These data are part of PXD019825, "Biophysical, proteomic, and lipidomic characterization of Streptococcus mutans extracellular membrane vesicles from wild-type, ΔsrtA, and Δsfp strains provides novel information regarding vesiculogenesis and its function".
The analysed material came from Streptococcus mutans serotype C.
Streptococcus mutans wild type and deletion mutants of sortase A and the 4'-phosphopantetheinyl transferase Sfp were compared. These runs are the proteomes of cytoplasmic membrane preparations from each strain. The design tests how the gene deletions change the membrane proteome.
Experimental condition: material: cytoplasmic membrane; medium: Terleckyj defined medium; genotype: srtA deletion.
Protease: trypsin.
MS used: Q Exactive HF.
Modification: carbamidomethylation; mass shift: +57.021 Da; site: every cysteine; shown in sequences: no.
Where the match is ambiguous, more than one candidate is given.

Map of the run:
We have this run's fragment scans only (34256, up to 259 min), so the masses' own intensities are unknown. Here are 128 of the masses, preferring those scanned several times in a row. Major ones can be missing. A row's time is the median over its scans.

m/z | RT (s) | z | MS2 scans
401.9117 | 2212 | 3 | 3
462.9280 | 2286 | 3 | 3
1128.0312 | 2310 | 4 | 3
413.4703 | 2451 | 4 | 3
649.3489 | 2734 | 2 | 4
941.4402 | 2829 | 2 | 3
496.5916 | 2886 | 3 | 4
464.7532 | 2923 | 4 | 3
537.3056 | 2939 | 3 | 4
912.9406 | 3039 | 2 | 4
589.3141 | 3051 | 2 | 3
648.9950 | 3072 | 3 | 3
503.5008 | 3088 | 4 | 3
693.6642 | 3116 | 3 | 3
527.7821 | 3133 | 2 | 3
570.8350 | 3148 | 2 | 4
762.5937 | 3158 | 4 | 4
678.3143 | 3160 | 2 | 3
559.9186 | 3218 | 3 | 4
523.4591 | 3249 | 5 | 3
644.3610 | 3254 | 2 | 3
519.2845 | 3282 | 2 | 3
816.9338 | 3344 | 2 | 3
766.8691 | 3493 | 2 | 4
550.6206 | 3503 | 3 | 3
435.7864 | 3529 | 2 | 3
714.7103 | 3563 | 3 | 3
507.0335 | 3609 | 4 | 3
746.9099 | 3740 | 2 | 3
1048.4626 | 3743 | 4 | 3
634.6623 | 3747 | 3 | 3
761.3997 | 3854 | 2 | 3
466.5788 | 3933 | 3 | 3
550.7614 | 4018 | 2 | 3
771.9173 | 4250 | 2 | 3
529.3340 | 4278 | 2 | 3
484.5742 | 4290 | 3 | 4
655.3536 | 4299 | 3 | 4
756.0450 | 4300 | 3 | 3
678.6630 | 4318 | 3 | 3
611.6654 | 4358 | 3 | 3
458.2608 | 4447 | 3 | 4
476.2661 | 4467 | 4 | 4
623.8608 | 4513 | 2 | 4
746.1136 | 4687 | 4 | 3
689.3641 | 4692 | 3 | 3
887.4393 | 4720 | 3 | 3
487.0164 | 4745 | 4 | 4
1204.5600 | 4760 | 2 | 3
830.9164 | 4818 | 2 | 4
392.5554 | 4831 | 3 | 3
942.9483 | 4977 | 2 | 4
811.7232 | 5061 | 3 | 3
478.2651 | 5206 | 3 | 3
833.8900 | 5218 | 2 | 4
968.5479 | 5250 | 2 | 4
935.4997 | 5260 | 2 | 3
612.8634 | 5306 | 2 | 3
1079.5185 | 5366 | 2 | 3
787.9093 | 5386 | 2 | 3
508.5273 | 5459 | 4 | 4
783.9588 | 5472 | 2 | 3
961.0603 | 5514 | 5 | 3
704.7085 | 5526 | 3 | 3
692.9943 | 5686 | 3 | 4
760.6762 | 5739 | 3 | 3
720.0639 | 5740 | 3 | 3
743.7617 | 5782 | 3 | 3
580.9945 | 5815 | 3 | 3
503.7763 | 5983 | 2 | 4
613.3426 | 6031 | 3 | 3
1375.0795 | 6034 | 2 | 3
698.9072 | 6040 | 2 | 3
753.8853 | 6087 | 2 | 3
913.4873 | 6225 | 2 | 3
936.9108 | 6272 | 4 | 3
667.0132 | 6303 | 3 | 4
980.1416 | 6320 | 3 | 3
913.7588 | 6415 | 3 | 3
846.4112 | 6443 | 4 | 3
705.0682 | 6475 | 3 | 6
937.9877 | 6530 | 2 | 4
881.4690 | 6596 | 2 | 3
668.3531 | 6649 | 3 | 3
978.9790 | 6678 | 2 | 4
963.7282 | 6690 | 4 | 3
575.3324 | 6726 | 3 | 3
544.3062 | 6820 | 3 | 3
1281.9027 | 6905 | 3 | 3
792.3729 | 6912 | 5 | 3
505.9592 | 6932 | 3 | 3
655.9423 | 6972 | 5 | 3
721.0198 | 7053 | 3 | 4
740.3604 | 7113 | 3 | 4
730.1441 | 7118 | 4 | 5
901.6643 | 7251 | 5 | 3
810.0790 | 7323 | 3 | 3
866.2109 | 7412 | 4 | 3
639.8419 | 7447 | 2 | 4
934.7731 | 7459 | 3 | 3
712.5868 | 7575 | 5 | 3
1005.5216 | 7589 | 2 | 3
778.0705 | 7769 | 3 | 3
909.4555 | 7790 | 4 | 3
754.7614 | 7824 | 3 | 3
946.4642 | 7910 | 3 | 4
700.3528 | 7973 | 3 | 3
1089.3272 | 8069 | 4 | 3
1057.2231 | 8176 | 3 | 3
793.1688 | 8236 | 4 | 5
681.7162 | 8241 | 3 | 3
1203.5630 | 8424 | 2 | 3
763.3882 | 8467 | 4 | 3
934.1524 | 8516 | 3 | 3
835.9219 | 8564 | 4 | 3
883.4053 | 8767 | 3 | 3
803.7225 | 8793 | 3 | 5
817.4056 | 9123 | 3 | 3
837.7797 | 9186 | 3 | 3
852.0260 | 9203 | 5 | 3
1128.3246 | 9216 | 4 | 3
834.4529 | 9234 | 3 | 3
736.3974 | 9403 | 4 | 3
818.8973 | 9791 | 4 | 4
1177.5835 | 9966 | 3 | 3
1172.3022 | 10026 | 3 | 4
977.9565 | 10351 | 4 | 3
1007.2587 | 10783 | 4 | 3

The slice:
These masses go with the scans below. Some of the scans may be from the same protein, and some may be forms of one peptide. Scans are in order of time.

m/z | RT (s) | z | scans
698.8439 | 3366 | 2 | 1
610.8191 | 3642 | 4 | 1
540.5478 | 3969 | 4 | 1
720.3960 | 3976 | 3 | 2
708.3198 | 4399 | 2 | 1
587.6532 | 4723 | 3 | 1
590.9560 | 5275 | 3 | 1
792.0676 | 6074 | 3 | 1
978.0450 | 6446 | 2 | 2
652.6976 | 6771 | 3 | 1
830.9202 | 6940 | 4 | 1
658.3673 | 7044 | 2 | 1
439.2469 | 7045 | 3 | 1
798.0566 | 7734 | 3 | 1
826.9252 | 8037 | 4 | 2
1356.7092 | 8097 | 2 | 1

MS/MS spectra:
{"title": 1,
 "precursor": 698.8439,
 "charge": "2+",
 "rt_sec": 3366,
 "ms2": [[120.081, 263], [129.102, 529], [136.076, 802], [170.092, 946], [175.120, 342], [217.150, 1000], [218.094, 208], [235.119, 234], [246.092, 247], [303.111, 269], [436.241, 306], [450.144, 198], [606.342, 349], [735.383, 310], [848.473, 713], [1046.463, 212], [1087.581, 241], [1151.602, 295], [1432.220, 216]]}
Fragment ions:
129.102 → y1-H2O
218.094 → a2
246.092 → b2
303.111 → b3
436.241 → y4
450.144 → b4
606.342 → y6
735.383 → y7
848.473 → y8
1151.602 → y11
ID: NMGM(+15.99)VIEGISTTK 0.99

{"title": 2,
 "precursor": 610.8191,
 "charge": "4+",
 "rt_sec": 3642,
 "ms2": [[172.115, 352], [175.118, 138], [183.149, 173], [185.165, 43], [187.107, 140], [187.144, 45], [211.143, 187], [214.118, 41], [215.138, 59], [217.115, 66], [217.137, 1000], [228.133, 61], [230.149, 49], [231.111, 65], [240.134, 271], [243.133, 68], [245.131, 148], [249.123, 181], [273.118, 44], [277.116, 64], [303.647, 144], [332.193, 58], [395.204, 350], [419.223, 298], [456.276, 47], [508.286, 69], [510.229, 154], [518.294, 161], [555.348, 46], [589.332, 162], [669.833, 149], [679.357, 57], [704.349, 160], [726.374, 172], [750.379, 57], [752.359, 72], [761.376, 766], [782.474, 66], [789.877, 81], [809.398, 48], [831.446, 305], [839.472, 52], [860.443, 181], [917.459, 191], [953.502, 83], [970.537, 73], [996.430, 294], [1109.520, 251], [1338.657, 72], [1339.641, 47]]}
Fragment ions:
175.118 → y1
217.137 → a2
245.131 → b2
395.204 → y3
510.229 → y4
669.833 → y11++
726.374 → y12++
752.359 → y6
831.446 → y14++
996.430 → y8
1109.520 → y9
1338.657 → y11
ID: MIEFEKPIITKIDENKDYGR as its M+1 isotope 0.99

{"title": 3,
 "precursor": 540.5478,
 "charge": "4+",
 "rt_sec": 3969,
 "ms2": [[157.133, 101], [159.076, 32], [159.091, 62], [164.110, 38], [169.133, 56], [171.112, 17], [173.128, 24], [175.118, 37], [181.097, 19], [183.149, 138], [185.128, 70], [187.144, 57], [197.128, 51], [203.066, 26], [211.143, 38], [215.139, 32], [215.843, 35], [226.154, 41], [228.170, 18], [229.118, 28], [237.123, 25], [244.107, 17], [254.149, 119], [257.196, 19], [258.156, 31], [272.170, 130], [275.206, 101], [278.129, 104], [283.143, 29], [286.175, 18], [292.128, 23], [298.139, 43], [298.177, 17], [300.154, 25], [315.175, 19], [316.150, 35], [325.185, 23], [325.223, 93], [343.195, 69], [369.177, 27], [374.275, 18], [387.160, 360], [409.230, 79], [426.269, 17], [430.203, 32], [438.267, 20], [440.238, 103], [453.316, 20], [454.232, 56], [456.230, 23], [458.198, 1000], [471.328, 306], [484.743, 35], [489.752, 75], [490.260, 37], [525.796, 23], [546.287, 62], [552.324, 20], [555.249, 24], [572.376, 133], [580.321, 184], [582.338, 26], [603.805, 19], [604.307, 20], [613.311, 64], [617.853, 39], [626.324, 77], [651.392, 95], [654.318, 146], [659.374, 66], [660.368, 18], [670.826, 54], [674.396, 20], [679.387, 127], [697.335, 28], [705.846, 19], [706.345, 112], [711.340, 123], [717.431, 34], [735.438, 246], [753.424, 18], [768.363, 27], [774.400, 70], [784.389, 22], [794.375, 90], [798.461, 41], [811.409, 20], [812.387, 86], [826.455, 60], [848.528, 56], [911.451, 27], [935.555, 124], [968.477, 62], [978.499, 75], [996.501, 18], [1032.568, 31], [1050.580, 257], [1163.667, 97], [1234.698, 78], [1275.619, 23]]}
Fragment ions:
157.133 → internal LA-CO
159.076 → internal GT
169.133 → internal PV-CO
185.128 → internal LA
187.144 → internal TL-CO
197.128 → internal PV
203.066 → internal DS
215.139 → internal TL
228.170 → internal VK
229.118 → internal ID
254.149 → internal PVG
257.196 → y2-H2O
275.206 → y2
278.129 → b5++
286.175 → internal TLA
298.139 → internal IDS-H2O
298.177 → internal TPV
300.154 → internal AID
316.150 → internal IDS
325.185 → internal APVG
325.223 → internal PVK
343.195 → internal GTLA
374.275 → y3
387.160 → b3
426.269 → internal TPVK
430.203 → a4
453.316 → y4-H2O
454.232 → b9-H2O++
458.198 → b4
471.328 → y4
489.752 → b10-H2O++
525.796 → y9++
555.249 → b5
572.376 → y5
582.338 → y10++
603.805 → b12-H2O++
604.307 → b12-H2O++ 13C
617.853 → y11++
626.324 → a6
654.318 → b6
674.396 → y12++
711.340 → b7
717.431 → y6-H2O
735.438 → y6
753.424 → y14++
784.389 → a8
794.375 → b8-H2O
812.387 → b8
848.528 → y7
935.555 → y8
978.499 → b10-H2O
996.501 → b10
1032.568 → y9-H2O
1050.580 → y9
1163.667 → y10
1234.698 → y11
ID: RDDAPVGTLAIDSIYTPVKK 0.99

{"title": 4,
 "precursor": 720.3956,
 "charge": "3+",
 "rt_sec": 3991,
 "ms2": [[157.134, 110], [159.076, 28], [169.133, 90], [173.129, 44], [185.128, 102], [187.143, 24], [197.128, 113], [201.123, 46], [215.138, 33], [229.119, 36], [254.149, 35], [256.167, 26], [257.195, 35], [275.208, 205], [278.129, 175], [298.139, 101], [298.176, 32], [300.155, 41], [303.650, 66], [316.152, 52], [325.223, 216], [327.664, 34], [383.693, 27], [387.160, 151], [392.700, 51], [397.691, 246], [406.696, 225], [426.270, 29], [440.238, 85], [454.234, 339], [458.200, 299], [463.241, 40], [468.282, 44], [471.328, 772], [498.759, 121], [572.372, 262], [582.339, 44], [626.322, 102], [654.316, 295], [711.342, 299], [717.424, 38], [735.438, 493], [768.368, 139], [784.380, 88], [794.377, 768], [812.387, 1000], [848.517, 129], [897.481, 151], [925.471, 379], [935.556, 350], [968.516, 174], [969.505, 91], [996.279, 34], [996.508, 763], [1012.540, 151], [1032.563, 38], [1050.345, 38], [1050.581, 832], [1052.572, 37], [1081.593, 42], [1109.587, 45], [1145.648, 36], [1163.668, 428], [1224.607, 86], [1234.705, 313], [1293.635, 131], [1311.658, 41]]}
Same neutral mass as scan 3, at another charge and at about the same time. The peaks in common include that scan's y5, y6, y7, y8, y9, y10, y10++ and y11.
Fragment ions:
157.134 → internal LA-CO
159.076 → internal GT
169.133 → internal PV-CO
173.129 → internal SI-CO
185.128 → internal LA
187.143 → internal TL-CO
197.128 → internal PV
201.123 → internal SI
215.138 → internal TL
229.119 → internal ID
254.149 → internal PVG
257.195 → y2-H2O
275.208 → y2
278.129 → b5++
298.139 → internal IDS-H2O
298.176 → internal TPV
300.155 → internal AID
316.152 → internal IDS
325.223 → internal PVK
327.664 → b6++
387.160 → b3
397.691 → b8-H2O++
406.696 → b8++
426.270 → internal TPVK
454.234 → b9-H2O++
458.200 → b4
463.241 → b9++
468.282 → y8++
471.328 → y4
498.759 → b10++
572.372 → y5
582.339 → y10++
626.322 → a6
654.316 → b6
711.342 → b7
717.424 → y6-H2O
735.438 → y6
794.377 → b8-H2O
812.387 → b8
848.517 → y7
897.481 → a9
925.471 → b9
935.556 → y8
968.516 → a10
996.508 → b10
1032.563 → y9-H2O
1050.581 → y9
1081.593 → a11
1109.587 → b11
1145.648 → y10-H2O
1163.668 → y10
1224.607 → b12
1234.705 → y11
1293.635 → b13-H2O
1311.658 → b13
ID: RDDAPVGTLAIDSIYTPVKK 0.99

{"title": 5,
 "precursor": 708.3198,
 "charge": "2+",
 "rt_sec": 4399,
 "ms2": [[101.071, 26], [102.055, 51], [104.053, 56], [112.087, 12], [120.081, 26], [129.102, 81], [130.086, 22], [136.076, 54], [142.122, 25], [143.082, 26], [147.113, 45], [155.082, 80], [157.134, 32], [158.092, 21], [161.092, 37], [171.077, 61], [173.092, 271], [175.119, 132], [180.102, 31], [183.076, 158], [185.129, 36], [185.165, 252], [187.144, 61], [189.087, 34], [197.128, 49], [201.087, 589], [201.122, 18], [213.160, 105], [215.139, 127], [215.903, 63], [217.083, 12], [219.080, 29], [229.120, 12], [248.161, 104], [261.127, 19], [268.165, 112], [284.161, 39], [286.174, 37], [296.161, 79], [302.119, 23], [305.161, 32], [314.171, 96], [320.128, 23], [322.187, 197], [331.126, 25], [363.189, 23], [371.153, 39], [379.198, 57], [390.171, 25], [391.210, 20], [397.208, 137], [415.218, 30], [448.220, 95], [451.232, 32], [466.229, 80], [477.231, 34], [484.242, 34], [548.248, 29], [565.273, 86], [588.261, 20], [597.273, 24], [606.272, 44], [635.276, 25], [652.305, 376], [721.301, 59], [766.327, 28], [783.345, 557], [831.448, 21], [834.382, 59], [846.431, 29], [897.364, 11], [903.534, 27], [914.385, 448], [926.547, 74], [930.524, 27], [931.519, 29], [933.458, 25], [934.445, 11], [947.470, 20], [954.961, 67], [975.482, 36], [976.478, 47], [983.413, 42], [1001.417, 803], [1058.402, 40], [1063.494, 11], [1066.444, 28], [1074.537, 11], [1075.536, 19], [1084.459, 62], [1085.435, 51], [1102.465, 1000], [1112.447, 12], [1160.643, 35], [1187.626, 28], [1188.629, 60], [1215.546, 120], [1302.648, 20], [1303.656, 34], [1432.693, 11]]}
Fragment ions:
102.055 → a1
104.053 → Imm-M
112.087 → Imm-R-NH3
120.081 → Imm-F
157.134 → internal AI-CO
158.092 → y1-NH3
161.092 → internal TS-CO
171.077 → internal TS-H2O
173.092 → a2
175.119 → y1
183.076 → b2-H2O
185.129 → internal AI
187.144 → internal IT-CO
189.087 → internal TS
197.128 → internal IT-H2O
201.087 → b2
215.139 → internal IT
219.080 → internal SM
286.174 → a3
296.161 → b3-H2O
302.119 → internal TSM-H2O
305.161 → y2-NH3
314.171 → b3
320.128 → internal TSM
322.187 → y2
331.126 → internal SNE
397.208 → b4-H2O
415.218 → b4
451.232 → y3
484.242 → b5-H2O
548.248 → y4-NH3
565.273 → y4
635.276 → y5-NH3
652.305 → y5
783.345 → y6
897.364 → y7-NH3
914.385 → y7
983.413 → y8-H2O
1001.417 → y8
1084.459 → y9-H2O
1085.435 → y9-NH3
1102.465 → y9
1215.546 → y10
ID: EAITSMMSNEFR 0.99

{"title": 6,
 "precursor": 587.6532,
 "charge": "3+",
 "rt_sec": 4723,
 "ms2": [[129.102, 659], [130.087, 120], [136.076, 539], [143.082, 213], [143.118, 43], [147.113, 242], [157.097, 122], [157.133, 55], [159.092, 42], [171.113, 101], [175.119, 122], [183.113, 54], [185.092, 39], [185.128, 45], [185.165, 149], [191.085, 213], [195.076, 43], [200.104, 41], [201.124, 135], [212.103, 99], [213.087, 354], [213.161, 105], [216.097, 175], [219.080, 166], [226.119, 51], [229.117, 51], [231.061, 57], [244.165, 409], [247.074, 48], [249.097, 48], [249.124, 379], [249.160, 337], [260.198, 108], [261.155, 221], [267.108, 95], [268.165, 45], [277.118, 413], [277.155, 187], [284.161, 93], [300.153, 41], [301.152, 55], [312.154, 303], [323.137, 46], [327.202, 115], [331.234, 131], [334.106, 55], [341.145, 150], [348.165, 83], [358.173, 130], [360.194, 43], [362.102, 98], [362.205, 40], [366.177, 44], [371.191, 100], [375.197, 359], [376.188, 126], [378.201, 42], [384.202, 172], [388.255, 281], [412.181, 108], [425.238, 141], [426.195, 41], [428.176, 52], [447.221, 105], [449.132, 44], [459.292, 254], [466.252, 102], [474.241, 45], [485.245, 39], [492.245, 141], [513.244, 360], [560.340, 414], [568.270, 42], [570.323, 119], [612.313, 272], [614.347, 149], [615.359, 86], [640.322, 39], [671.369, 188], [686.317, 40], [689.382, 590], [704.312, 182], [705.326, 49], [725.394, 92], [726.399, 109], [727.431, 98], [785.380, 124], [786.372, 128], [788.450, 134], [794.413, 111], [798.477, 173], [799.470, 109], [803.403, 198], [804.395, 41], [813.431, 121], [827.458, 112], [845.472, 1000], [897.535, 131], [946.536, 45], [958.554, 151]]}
Fragment ions:
129.102 → y1-H2O
130.087 → y1-NH3
136.076 → Imm-Y
147.113 → y1
200.104 → internal AGA
249.160 → a2
260.198 → y2
277.155 → b2
301.152 → internal TAGA
312.154 → internal PDV
331.234 → y3
360.194 → b3-H2O
378.201 → b3
388.255 → y4
425.238 → internal PDVI
426.195 → internal NPDV
428.176 → internal TNPD
459.292 → y5
492.245 → b4
560.340 → y6
671.369 → y7-H2O
686.317 → b6-H2O
689.382 → y7
785.380 → b7-H2O
786.372 → b7-NH3
788.450 → y8
827.458 → y9-H2O
845.472 → y9
958.554 → y10
ID: LYTNPDVIGVETAGALK 0.99
Apparently also in the isolation window: FEVAIAALDPK/2 at m/z 587.33, with y2 244.165, b2 277.118, b3 376.188, b4 447.221, y6 614.347, y7 727.431, y8 798.477, y9 897.535

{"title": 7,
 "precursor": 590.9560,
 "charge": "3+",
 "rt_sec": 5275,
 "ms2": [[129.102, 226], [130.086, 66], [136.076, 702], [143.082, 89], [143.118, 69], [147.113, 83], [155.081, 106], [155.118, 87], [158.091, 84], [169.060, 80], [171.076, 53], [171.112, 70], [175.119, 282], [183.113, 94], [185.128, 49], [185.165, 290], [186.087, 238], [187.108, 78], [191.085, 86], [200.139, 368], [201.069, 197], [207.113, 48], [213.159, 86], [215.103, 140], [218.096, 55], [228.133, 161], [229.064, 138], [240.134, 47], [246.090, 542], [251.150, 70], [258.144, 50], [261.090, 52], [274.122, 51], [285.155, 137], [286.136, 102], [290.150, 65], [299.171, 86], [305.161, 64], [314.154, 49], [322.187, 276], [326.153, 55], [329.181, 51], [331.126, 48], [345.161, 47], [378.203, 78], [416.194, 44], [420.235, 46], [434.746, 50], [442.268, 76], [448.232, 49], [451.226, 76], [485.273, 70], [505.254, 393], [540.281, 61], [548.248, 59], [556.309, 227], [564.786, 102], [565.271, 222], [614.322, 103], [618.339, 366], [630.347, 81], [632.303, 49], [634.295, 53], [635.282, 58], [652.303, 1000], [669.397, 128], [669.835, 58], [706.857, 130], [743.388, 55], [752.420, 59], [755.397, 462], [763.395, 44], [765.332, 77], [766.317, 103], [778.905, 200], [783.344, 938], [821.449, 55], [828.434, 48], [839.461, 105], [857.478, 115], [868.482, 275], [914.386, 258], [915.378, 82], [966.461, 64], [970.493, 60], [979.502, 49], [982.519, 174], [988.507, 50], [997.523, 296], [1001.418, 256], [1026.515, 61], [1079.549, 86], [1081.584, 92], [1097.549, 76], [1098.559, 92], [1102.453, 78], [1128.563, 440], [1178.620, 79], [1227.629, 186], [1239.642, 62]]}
Against scan 5, this peptide measures about 355.22 Da heavier. Shared peaks include scan 5's y2, y3, y4, y5, y6, y7, y8 and y9. Moved by the same mass: that scan's b2 to 556.309 (b5 here), b3 to 669.397 (b6 here).
Fragment ions:
158.091 → y1-NH3
175.119 → y1
200.139 → a2
228.133 → b2
305.161 → y2-NH3
322.187 → y2
329.181 → internal KEA
331.126 → internal SNE
420.235 → b8-H2O++
442.268 → internal IKEA
451.226 → y3
485.273 → b4
548.248 → y4-NH3
556.309 → b5
565.271 → y4
634.295 → y5-H2O
635.282 → y5-NH3
652.303 → y5
669.397 → b6
752.420 → b7-H2O
765.332 → y6-H2O
766.317 → y6-NH3
783.344 → y6
839.461 → b8-H2O
857.478 → b8
914.386 → y7
970.493 → b9-H2O
988.507 → b9
1001.418 → y8
1102.453 → y9
ID: NIKEAITSMMSNEFR 0.99
Apparently also in the isolation window: MNIGQVMELHLGMAAR/3 at m/z 590.97, with b2 246.090, b4 416.194, y4 448.232, y5 505.254, y6 618.339, y7 755.397, y8 868.482, y9 997.523, y10 1128.563, y11 1227.629

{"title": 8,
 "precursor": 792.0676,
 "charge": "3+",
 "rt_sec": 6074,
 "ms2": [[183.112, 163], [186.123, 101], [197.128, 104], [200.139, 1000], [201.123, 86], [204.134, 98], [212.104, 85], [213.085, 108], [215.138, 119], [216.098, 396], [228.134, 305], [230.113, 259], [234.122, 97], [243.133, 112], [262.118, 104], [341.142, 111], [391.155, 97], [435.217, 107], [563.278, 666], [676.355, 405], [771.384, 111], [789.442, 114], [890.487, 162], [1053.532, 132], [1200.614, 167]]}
Fragment ions:
186.123 → y2-H2O
197.128 → internal TL-H2O
200.139 → a2
204.134 → y2
215.138 → internal TL
216.098 → internal GAS
228.134 → b2
234.122 → internal NF-CO
243.133 → internal EL
262.118 → internal NF
435.217 → y5
563.278 → y7
676.355 → y8
789.442 → y9
890.487 → y10
1053.532 → y11
1200.614 → y12
ID: NINFELEEGKFYTLLGASGSGK 0.90

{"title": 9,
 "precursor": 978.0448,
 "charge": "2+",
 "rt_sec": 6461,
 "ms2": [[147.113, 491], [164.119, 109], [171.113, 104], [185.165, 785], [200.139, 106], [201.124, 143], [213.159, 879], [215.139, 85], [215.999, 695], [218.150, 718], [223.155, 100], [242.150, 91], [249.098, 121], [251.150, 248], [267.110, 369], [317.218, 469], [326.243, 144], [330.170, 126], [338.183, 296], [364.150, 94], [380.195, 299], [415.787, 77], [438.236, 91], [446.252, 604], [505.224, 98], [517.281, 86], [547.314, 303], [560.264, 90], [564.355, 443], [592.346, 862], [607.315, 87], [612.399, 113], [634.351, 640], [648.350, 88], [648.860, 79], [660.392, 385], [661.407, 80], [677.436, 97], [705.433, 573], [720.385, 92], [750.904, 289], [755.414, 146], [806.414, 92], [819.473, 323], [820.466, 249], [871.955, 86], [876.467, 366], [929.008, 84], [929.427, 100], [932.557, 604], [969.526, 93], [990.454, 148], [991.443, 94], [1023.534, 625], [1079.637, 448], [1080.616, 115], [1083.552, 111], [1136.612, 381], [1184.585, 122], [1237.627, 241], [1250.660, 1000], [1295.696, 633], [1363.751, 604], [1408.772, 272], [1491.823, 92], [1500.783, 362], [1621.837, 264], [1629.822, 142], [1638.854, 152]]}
Fragment ions:
147.113 → y1
171.113 → internal VA
185.165 → a2
200.139 → y2-H2O
201.124 → y2-NH3
213.159 → b2
215.139 → internal LT
218.150 → y2
223.155 → internal HL-CO
249.098 → internal EH-H2O
251.150 → internal HL
267.110 → internal EH
317.218 → y3
326.243 → b3
364.150 → internal FTD
380.195 → internal IEH
547.314 → y5
592.346 → b5
648.350 → b11++
660.392 → y6
677.436 → a6
705.433 → b6
750.904 → y13++
755.414 → b13++
806.414 → y14-H2O++
819.473 → b7
871.955 → y15++
876.467 → y8
932.557 → b8
969.526 → p-NH3++
1023.534 → y9
1079.637 → b9
1136.612 → y10
1250.660 → y11
1295.696 → b11
1363.751 → y12
1408.772 → b12
1491.823 → b13-H2O
1500.783 → y13
1621.837 → b14-NH3
1629.822 → y14
1638.854 → b14
ID: VLIEHLNLFTDLTEVAK 0.99

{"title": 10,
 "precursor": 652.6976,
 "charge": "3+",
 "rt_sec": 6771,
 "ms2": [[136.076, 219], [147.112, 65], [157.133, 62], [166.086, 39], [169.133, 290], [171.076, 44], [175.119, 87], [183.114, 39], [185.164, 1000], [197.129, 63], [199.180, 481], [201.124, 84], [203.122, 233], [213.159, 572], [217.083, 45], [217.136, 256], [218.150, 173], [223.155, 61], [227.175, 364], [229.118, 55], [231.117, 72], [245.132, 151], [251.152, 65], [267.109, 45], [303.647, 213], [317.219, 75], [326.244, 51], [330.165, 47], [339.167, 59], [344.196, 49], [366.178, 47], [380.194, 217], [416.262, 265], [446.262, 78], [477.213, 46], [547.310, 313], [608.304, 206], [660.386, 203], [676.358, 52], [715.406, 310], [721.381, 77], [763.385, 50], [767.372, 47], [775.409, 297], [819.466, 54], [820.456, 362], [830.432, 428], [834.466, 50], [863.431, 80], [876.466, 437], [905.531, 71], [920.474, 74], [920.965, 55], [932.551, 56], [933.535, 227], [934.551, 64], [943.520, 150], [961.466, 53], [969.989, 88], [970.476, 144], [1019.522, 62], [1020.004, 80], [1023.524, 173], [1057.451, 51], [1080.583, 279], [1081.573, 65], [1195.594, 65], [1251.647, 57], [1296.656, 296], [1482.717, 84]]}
Compared with scan 9, this peptide measures about 1.00 Da heavier. The peaks in common include that scan's b3, y1, y2, y3, y5, y6, y8 and y9. Shifted by that mass: scan 9's b7 to 820.456, b8 to 933.535, y11 to 1251.647.
Fragment ions:
147.112 → y1
185.164 → a2
201.124 → y2-NH3
213.159 → b2
218.150 → y2
317.219 → y3
326.244 → b3
330.165 → internal TDL
366.178 → internal HLN(+0.98)
380.194 → internal IEH
446.262 → y4
547.310 → y5
660.386 → y6
775.409 → y7
820.456 → b7
876.466 → y8
920.474 → y16-NH3++
933.535 → b8
1023.524 → y9
1251.647 → y11
ID: VLIEHLN(+0.98)LFTDLTEVAK 0.98

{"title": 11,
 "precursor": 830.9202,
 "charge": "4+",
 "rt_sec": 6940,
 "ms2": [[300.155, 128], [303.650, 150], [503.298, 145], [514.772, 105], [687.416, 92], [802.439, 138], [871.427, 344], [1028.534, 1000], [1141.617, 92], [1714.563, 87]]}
Fragment ions:
300.155 → internal DAL
503.298 → y5
514.772 → y10++
687.416 → y7
802.439 → y8
1028.534 → y10
1141.617 → y11
ID: VGSNDNFDKLTIEIM(+15.99)TNGTIIPEDALGLSAR 0.60; other 0.40

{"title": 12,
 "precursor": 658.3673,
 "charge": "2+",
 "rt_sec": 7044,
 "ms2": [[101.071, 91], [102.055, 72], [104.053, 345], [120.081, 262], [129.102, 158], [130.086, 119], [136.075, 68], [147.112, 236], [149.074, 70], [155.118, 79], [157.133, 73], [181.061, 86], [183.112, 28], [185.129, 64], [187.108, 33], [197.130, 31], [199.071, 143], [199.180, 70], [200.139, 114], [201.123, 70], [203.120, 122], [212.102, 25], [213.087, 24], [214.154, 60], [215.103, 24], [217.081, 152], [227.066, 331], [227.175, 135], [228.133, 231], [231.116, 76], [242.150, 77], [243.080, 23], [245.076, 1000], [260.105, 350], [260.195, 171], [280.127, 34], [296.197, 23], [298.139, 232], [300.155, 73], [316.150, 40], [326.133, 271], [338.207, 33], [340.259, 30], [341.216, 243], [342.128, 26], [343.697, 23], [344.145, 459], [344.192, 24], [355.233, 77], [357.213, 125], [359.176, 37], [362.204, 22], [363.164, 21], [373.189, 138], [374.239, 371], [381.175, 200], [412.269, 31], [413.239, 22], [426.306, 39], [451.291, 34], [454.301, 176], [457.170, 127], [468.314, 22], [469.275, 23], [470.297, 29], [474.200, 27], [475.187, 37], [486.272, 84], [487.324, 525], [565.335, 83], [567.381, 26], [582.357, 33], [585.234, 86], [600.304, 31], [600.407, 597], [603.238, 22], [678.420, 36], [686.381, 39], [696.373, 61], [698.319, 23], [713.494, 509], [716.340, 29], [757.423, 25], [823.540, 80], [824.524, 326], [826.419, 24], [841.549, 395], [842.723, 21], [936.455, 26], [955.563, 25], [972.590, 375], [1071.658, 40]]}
Fragment ions:
101.071 → Imm-Q
102.055 → a1
104.053 → Imm-M
129.102 → y1-H2O
130.086 → y1-NH3
147.112 → y1
187.108 → internal DV-CO
199.180 → internal II-CO
200.139 → internal LN-CO
203.120 → internal VM-CO
214.154 → internal QI-CO
215.103 → internal DV
217.081 → a2
227.066 → b2-H2O
227.175 → internal II
228.133 → internal LN
231.116 → internal VM
242.150 → internal QI
245.076 → b2
260.105 → internal MQ
260.195 → y2
316.150 → a3
326.133 → b3-H2O
340.259 → internal IIL
341.216 → internal ILN
344.145 → b3
355.233 → internal QII
357.213 → y3-NH3
359.176 → internal VMQ
373.189 → internal MQI
374.239 → y3
454.301 → internal IILN
457.170 → b4-H2O
468.314 → internal QIIL
470.297 → y4-NH3
474.200 → internal DVMQ
475.187 → b4
486.272 → internal MQII
487.324 → y4
585.234 → b5-H2O
600.407 → y5
603.238 → b5
698.319 → b6-H2O
713.494 → y6
824.524 → y7-NH3
841.549 → y7
955.563 → y8-NH3
972.590 → y8
1071.658 → y9
ID: EDVMQIILNIK 0.99
Apparently also in the isolation window: LADIIMVLAPDEIQKDIYKDEIAPNLSAGK/5 at m/z 657.56, with b2 185.129, b3 300.155, y4 362.204, b4 413.239, y7 686.381, y8 757.423

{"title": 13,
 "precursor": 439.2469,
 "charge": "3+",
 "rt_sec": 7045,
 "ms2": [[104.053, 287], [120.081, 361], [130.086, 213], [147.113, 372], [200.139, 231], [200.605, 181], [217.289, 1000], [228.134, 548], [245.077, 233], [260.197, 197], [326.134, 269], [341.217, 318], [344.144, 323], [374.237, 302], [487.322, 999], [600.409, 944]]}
Same neutral mass as scan 12, at another charge and at about the same time. Recurring here: scan 12's b2, b3, y1, y2, y3, y4 and y5.
Fragment ions:
104.053 → Imm-M
130.086 → y1-NH3
147.113 → y1
200.139 → internal LN-CO
228.134 → internal LN
245.077 → b2
260.197 → y2
326.134 → b3-H2O
341.217 → internal ILN
344.144 → b3
374.237 → y3
487.322 → y4
600.409 → y5
ID: EDVMQIILNIK 0.99

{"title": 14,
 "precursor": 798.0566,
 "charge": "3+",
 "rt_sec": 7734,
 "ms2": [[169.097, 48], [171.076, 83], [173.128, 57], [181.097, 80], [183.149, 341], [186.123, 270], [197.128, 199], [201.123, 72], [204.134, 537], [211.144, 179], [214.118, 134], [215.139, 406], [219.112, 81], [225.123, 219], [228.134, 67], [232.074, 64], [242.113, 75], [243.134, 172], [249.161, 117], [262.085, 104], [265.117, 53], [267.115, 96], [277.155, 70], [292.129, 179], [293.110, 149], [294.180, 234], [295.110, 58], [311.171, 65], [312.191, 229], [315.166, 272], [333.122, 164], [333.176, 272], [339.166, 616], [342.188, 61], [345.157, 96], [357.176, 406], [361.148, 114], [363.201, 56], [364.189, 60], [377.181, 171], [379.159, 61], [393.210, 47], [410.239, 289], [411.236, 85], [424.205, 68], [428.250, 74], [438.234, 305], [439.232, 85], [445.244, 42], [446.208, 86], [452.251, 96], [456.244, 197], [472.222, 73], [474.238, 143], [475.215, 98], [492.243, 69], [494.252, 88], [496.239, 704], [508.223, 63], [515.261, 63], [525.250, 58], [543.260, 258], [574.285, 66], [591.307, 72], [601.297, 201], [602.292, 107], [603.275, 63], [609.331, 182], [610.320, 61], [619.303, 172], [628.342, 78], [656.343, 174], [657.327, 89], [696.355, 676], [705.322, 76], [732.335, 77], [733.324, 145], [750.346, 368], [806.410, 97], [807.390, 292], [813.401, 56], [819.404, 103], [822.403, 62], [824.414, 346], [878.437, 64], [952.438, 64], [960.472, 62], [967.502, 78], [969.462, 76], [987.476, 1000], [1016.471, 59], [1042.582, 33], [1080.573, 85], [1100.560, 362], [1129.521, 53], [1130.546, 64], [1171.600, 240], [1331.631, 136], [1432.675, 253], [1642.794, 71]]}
Fragment ions:
173.128 → internal SI-CO
183.149 → internal PI-CO
186.123 → y2-H2O
201.123 → internal SI
204.134 → y2
211.144 → internal PI
214.118 → internal NV
215.139 → a2
225.123 → b2-H2O
228.134 → internal LN
232.074 → internal CA
243.134 → b2
249.161 → internal IY-CO
262.085 → internal TC
265.117 → internal YE-CO
267.115 → internal YM-CO
277.155 → internal IY
292.129 → internal YQ
293.110 → internal YE
294.180 → internal PIT-H2O
295.110 → internal YM
312.191 → internal PIT
315.166 → y3-H2O
333.122 → internal TCA
333.176 → y3
339.166 → b3-H2O
345.157 → internal CAI
357.176 → b3
361.148 → internal YQS-H2O
377.181 → internal NVY
379.159 → internal YQS
428.250 → a4
438.234 → b4-H2O
446.208 → internal ITCA
456.244 → b4
472.222 → internal PITC
492.243 → internal IYQS
496.239 → y4
508.223 → internal NVYM
543.260 → internal PITCA
591.307 → y5-H2O
601.297 → b5-H2O
619.303 → b5
656.343 → internal PITCAI
696.355 → y6
732.335 → b6-H2O
733.324 → b6-NH3
750.346 → b6
806.410 → y7-H2O
807.390 → y7-NH3
813.401 → y14-NH3++
824.414 → y7
969.462 → y8-H2O
987.476 → y8
1100.560 → y9
1171.600 → y10
1331.631 → y11
1432.675 → y12
ID: ELNVYMPITCAIYQSIYEGK 0.99

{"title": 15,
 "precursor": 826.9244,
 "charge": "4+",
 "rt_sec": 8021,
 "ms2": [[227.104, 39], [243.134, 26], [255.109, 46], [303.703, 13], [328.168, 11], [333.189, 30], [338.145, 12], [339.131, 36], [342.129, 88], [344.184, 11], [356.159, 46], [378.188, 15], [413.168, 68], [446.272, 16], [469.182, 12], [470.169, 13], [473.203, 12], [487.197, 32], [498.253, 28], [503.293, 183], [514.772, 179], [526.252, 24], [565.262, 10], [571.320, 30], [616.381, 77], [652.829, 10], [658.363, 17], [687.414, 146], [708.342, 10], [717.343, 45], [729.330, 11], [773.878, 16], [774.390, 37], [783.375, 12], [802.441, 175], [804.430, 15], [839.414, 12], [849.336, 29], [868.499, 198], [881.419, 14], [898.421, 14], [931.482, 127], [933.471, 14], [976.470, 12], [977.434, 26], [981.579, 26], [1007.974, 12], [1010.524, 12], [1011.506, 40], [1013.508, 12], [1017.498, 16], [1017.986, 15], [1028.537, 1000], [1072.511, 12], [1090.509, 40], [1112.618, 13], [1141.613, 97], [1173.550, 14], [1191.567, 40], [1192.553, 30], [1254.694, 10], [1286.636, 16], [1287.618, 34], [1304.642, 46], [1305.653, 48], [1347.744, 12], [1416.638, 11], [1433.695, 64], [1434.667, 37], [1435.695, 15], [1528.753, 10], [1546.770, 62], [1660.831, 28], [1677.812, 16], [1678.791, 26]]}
Fragment ions:
227.104 → internal PE
243.134 → internal IE
333.189 → y3
342.129 → internal PED
344.184 → internal TIE
413.168 → internal PEDA
446.272 → y4
473.203 → b5
503.293 → y5
514.772 → y10++
526.252 → internal PEDAL
571.320 → y11++
616.381 → y6
652.829 → b12++
687.414 → y7
708.342 → b13-H2O++
717.343 → b13++
773.878 → b14++
802.441 → y8
839.414 → b15++
849.336 → b8
881.419 → b16-NH3++
931.482 → y9
977.434 → b9
1010.524 → y10-H2O
1011.506 → y10-NH3
1028.537 → y10
1072.511 → b10-H2O
1090.509 → b10
1141.613 → y11
1173.550 → b11-H2O
1191.567 → b11
1254.694 → y12
1286.636 → b12-H2O
1287.618 → b12-NH3
1304.642 → b12
1305.653 → b12 13C
1433.695 → b13
1528.753 → b14-H2O
1546.770 → b14
1677.812 → b15
ID: VGSNDNFDKLTIEIMTNGTIIPEDALGLSAR 0.99

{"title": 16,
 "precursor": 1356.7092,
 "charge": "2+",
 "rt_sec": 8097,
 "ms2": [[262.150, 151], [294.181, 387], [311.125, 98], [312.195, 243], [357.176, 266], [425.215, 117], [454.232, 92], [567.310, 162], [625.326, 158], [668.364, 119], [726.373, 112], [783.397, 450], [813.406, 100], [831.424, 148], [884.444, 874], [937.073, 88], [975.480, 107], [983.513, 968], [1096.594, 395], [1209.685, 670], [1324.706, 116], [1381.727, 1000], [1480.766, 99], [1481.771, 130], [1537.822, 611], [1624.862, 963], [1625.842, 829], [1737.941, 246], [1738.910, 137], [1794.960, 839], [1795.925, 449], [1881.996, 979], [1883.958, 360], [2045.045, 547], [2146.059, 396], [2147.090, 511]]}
Fragment ions:
262.150 → y2
357.176 → b4
425.215 → y3
454.232 → b5
567.310 → b6
625.326 → y5
668.364 → b7
726.373 → y6
783.397 → y7
813.406 → b8-H2O
831.424 → b8
884.444 → y8
975.480 → b10
983.513 → y9
1096.594 → y10
1209.685 → y11
1324.706 → y12
1381.727 → y13
1537.822 → y15
1624.862 → y16
1737.941 → y17
1794.960 → y18
1881.996 → y19
2045.045 → y20
ID: LGADPLTYSGLSGVGDLIVTGTSIYSR 0.99

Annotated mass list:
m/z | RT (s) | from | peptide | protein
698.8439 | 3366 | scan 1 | NMGM(+15.99)VIEGISTTK | gpsA
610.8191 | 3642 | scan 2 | MIEFEKPIITKIDENKDYGR as its M+1 isotope | rpoA
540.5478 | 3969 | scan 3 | RDDAPVGTLAIDSIYTPVKK | rpoA
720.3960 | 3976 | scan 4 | RDDAPVGTLAIDSIYTPVKK | rpoA
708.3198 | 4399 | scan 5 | EAITSMMSNEFR | gpsA
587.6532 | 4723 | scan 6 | LYTNPDVIGVETAGALK | gpsA
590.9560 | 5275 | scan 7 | NIKEAITSMMSNEFR | gpsA
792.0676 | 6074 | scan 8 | NINFELEEGKFYTLLGASGSGK | potA
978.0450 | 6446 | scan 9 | VLIEHLNLFTDLTEVAK | rpoA
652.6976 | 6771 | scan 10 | VLIEHLN(+0.98)LFTDLTEVAK | rpoA
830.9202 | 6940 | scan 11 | VGSNDNFDKLTIEIM(+15.99)TNGTIIPEDALGLSAR (uncertain) | rpoA, if the peptide is right
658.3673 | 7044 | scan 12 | EDVMQIILNIK | rpoA
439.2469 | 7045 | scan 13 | EDVMQIILNIK | rpoA
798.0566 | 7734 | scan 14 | ELNVYMPITCAIYQSIYEGK | gpsA
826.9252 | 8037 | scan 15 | VGSNDNFDKLTIEIMTNGTIIPEDALGLSAR | rpoA
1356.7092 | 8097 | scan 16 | LGADPLTYSGLSGVGDLIVTGTSIYSR | gpsA

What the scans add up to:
- Scans 1, 5, 6, 7, 14 and 16: 6 peptides of Glycerol-3-phosphate dehydrogenase [NAD(P)+] (gpsA, Q93D83). These scans cover residues 178-194, 232-258, 278-290 and 298-332 of its 339 residues.
- Scans 2, 3, 4, 9, 10, 12, 13 and 15: 5 peptides of DNA-directed RNA polymerase subunit alpha (rpoA, Q8DS36). These scans cover residues 1-20, 71-81, 154-173 and 183-230 of its 312 residues. Scan 11 may belong here too.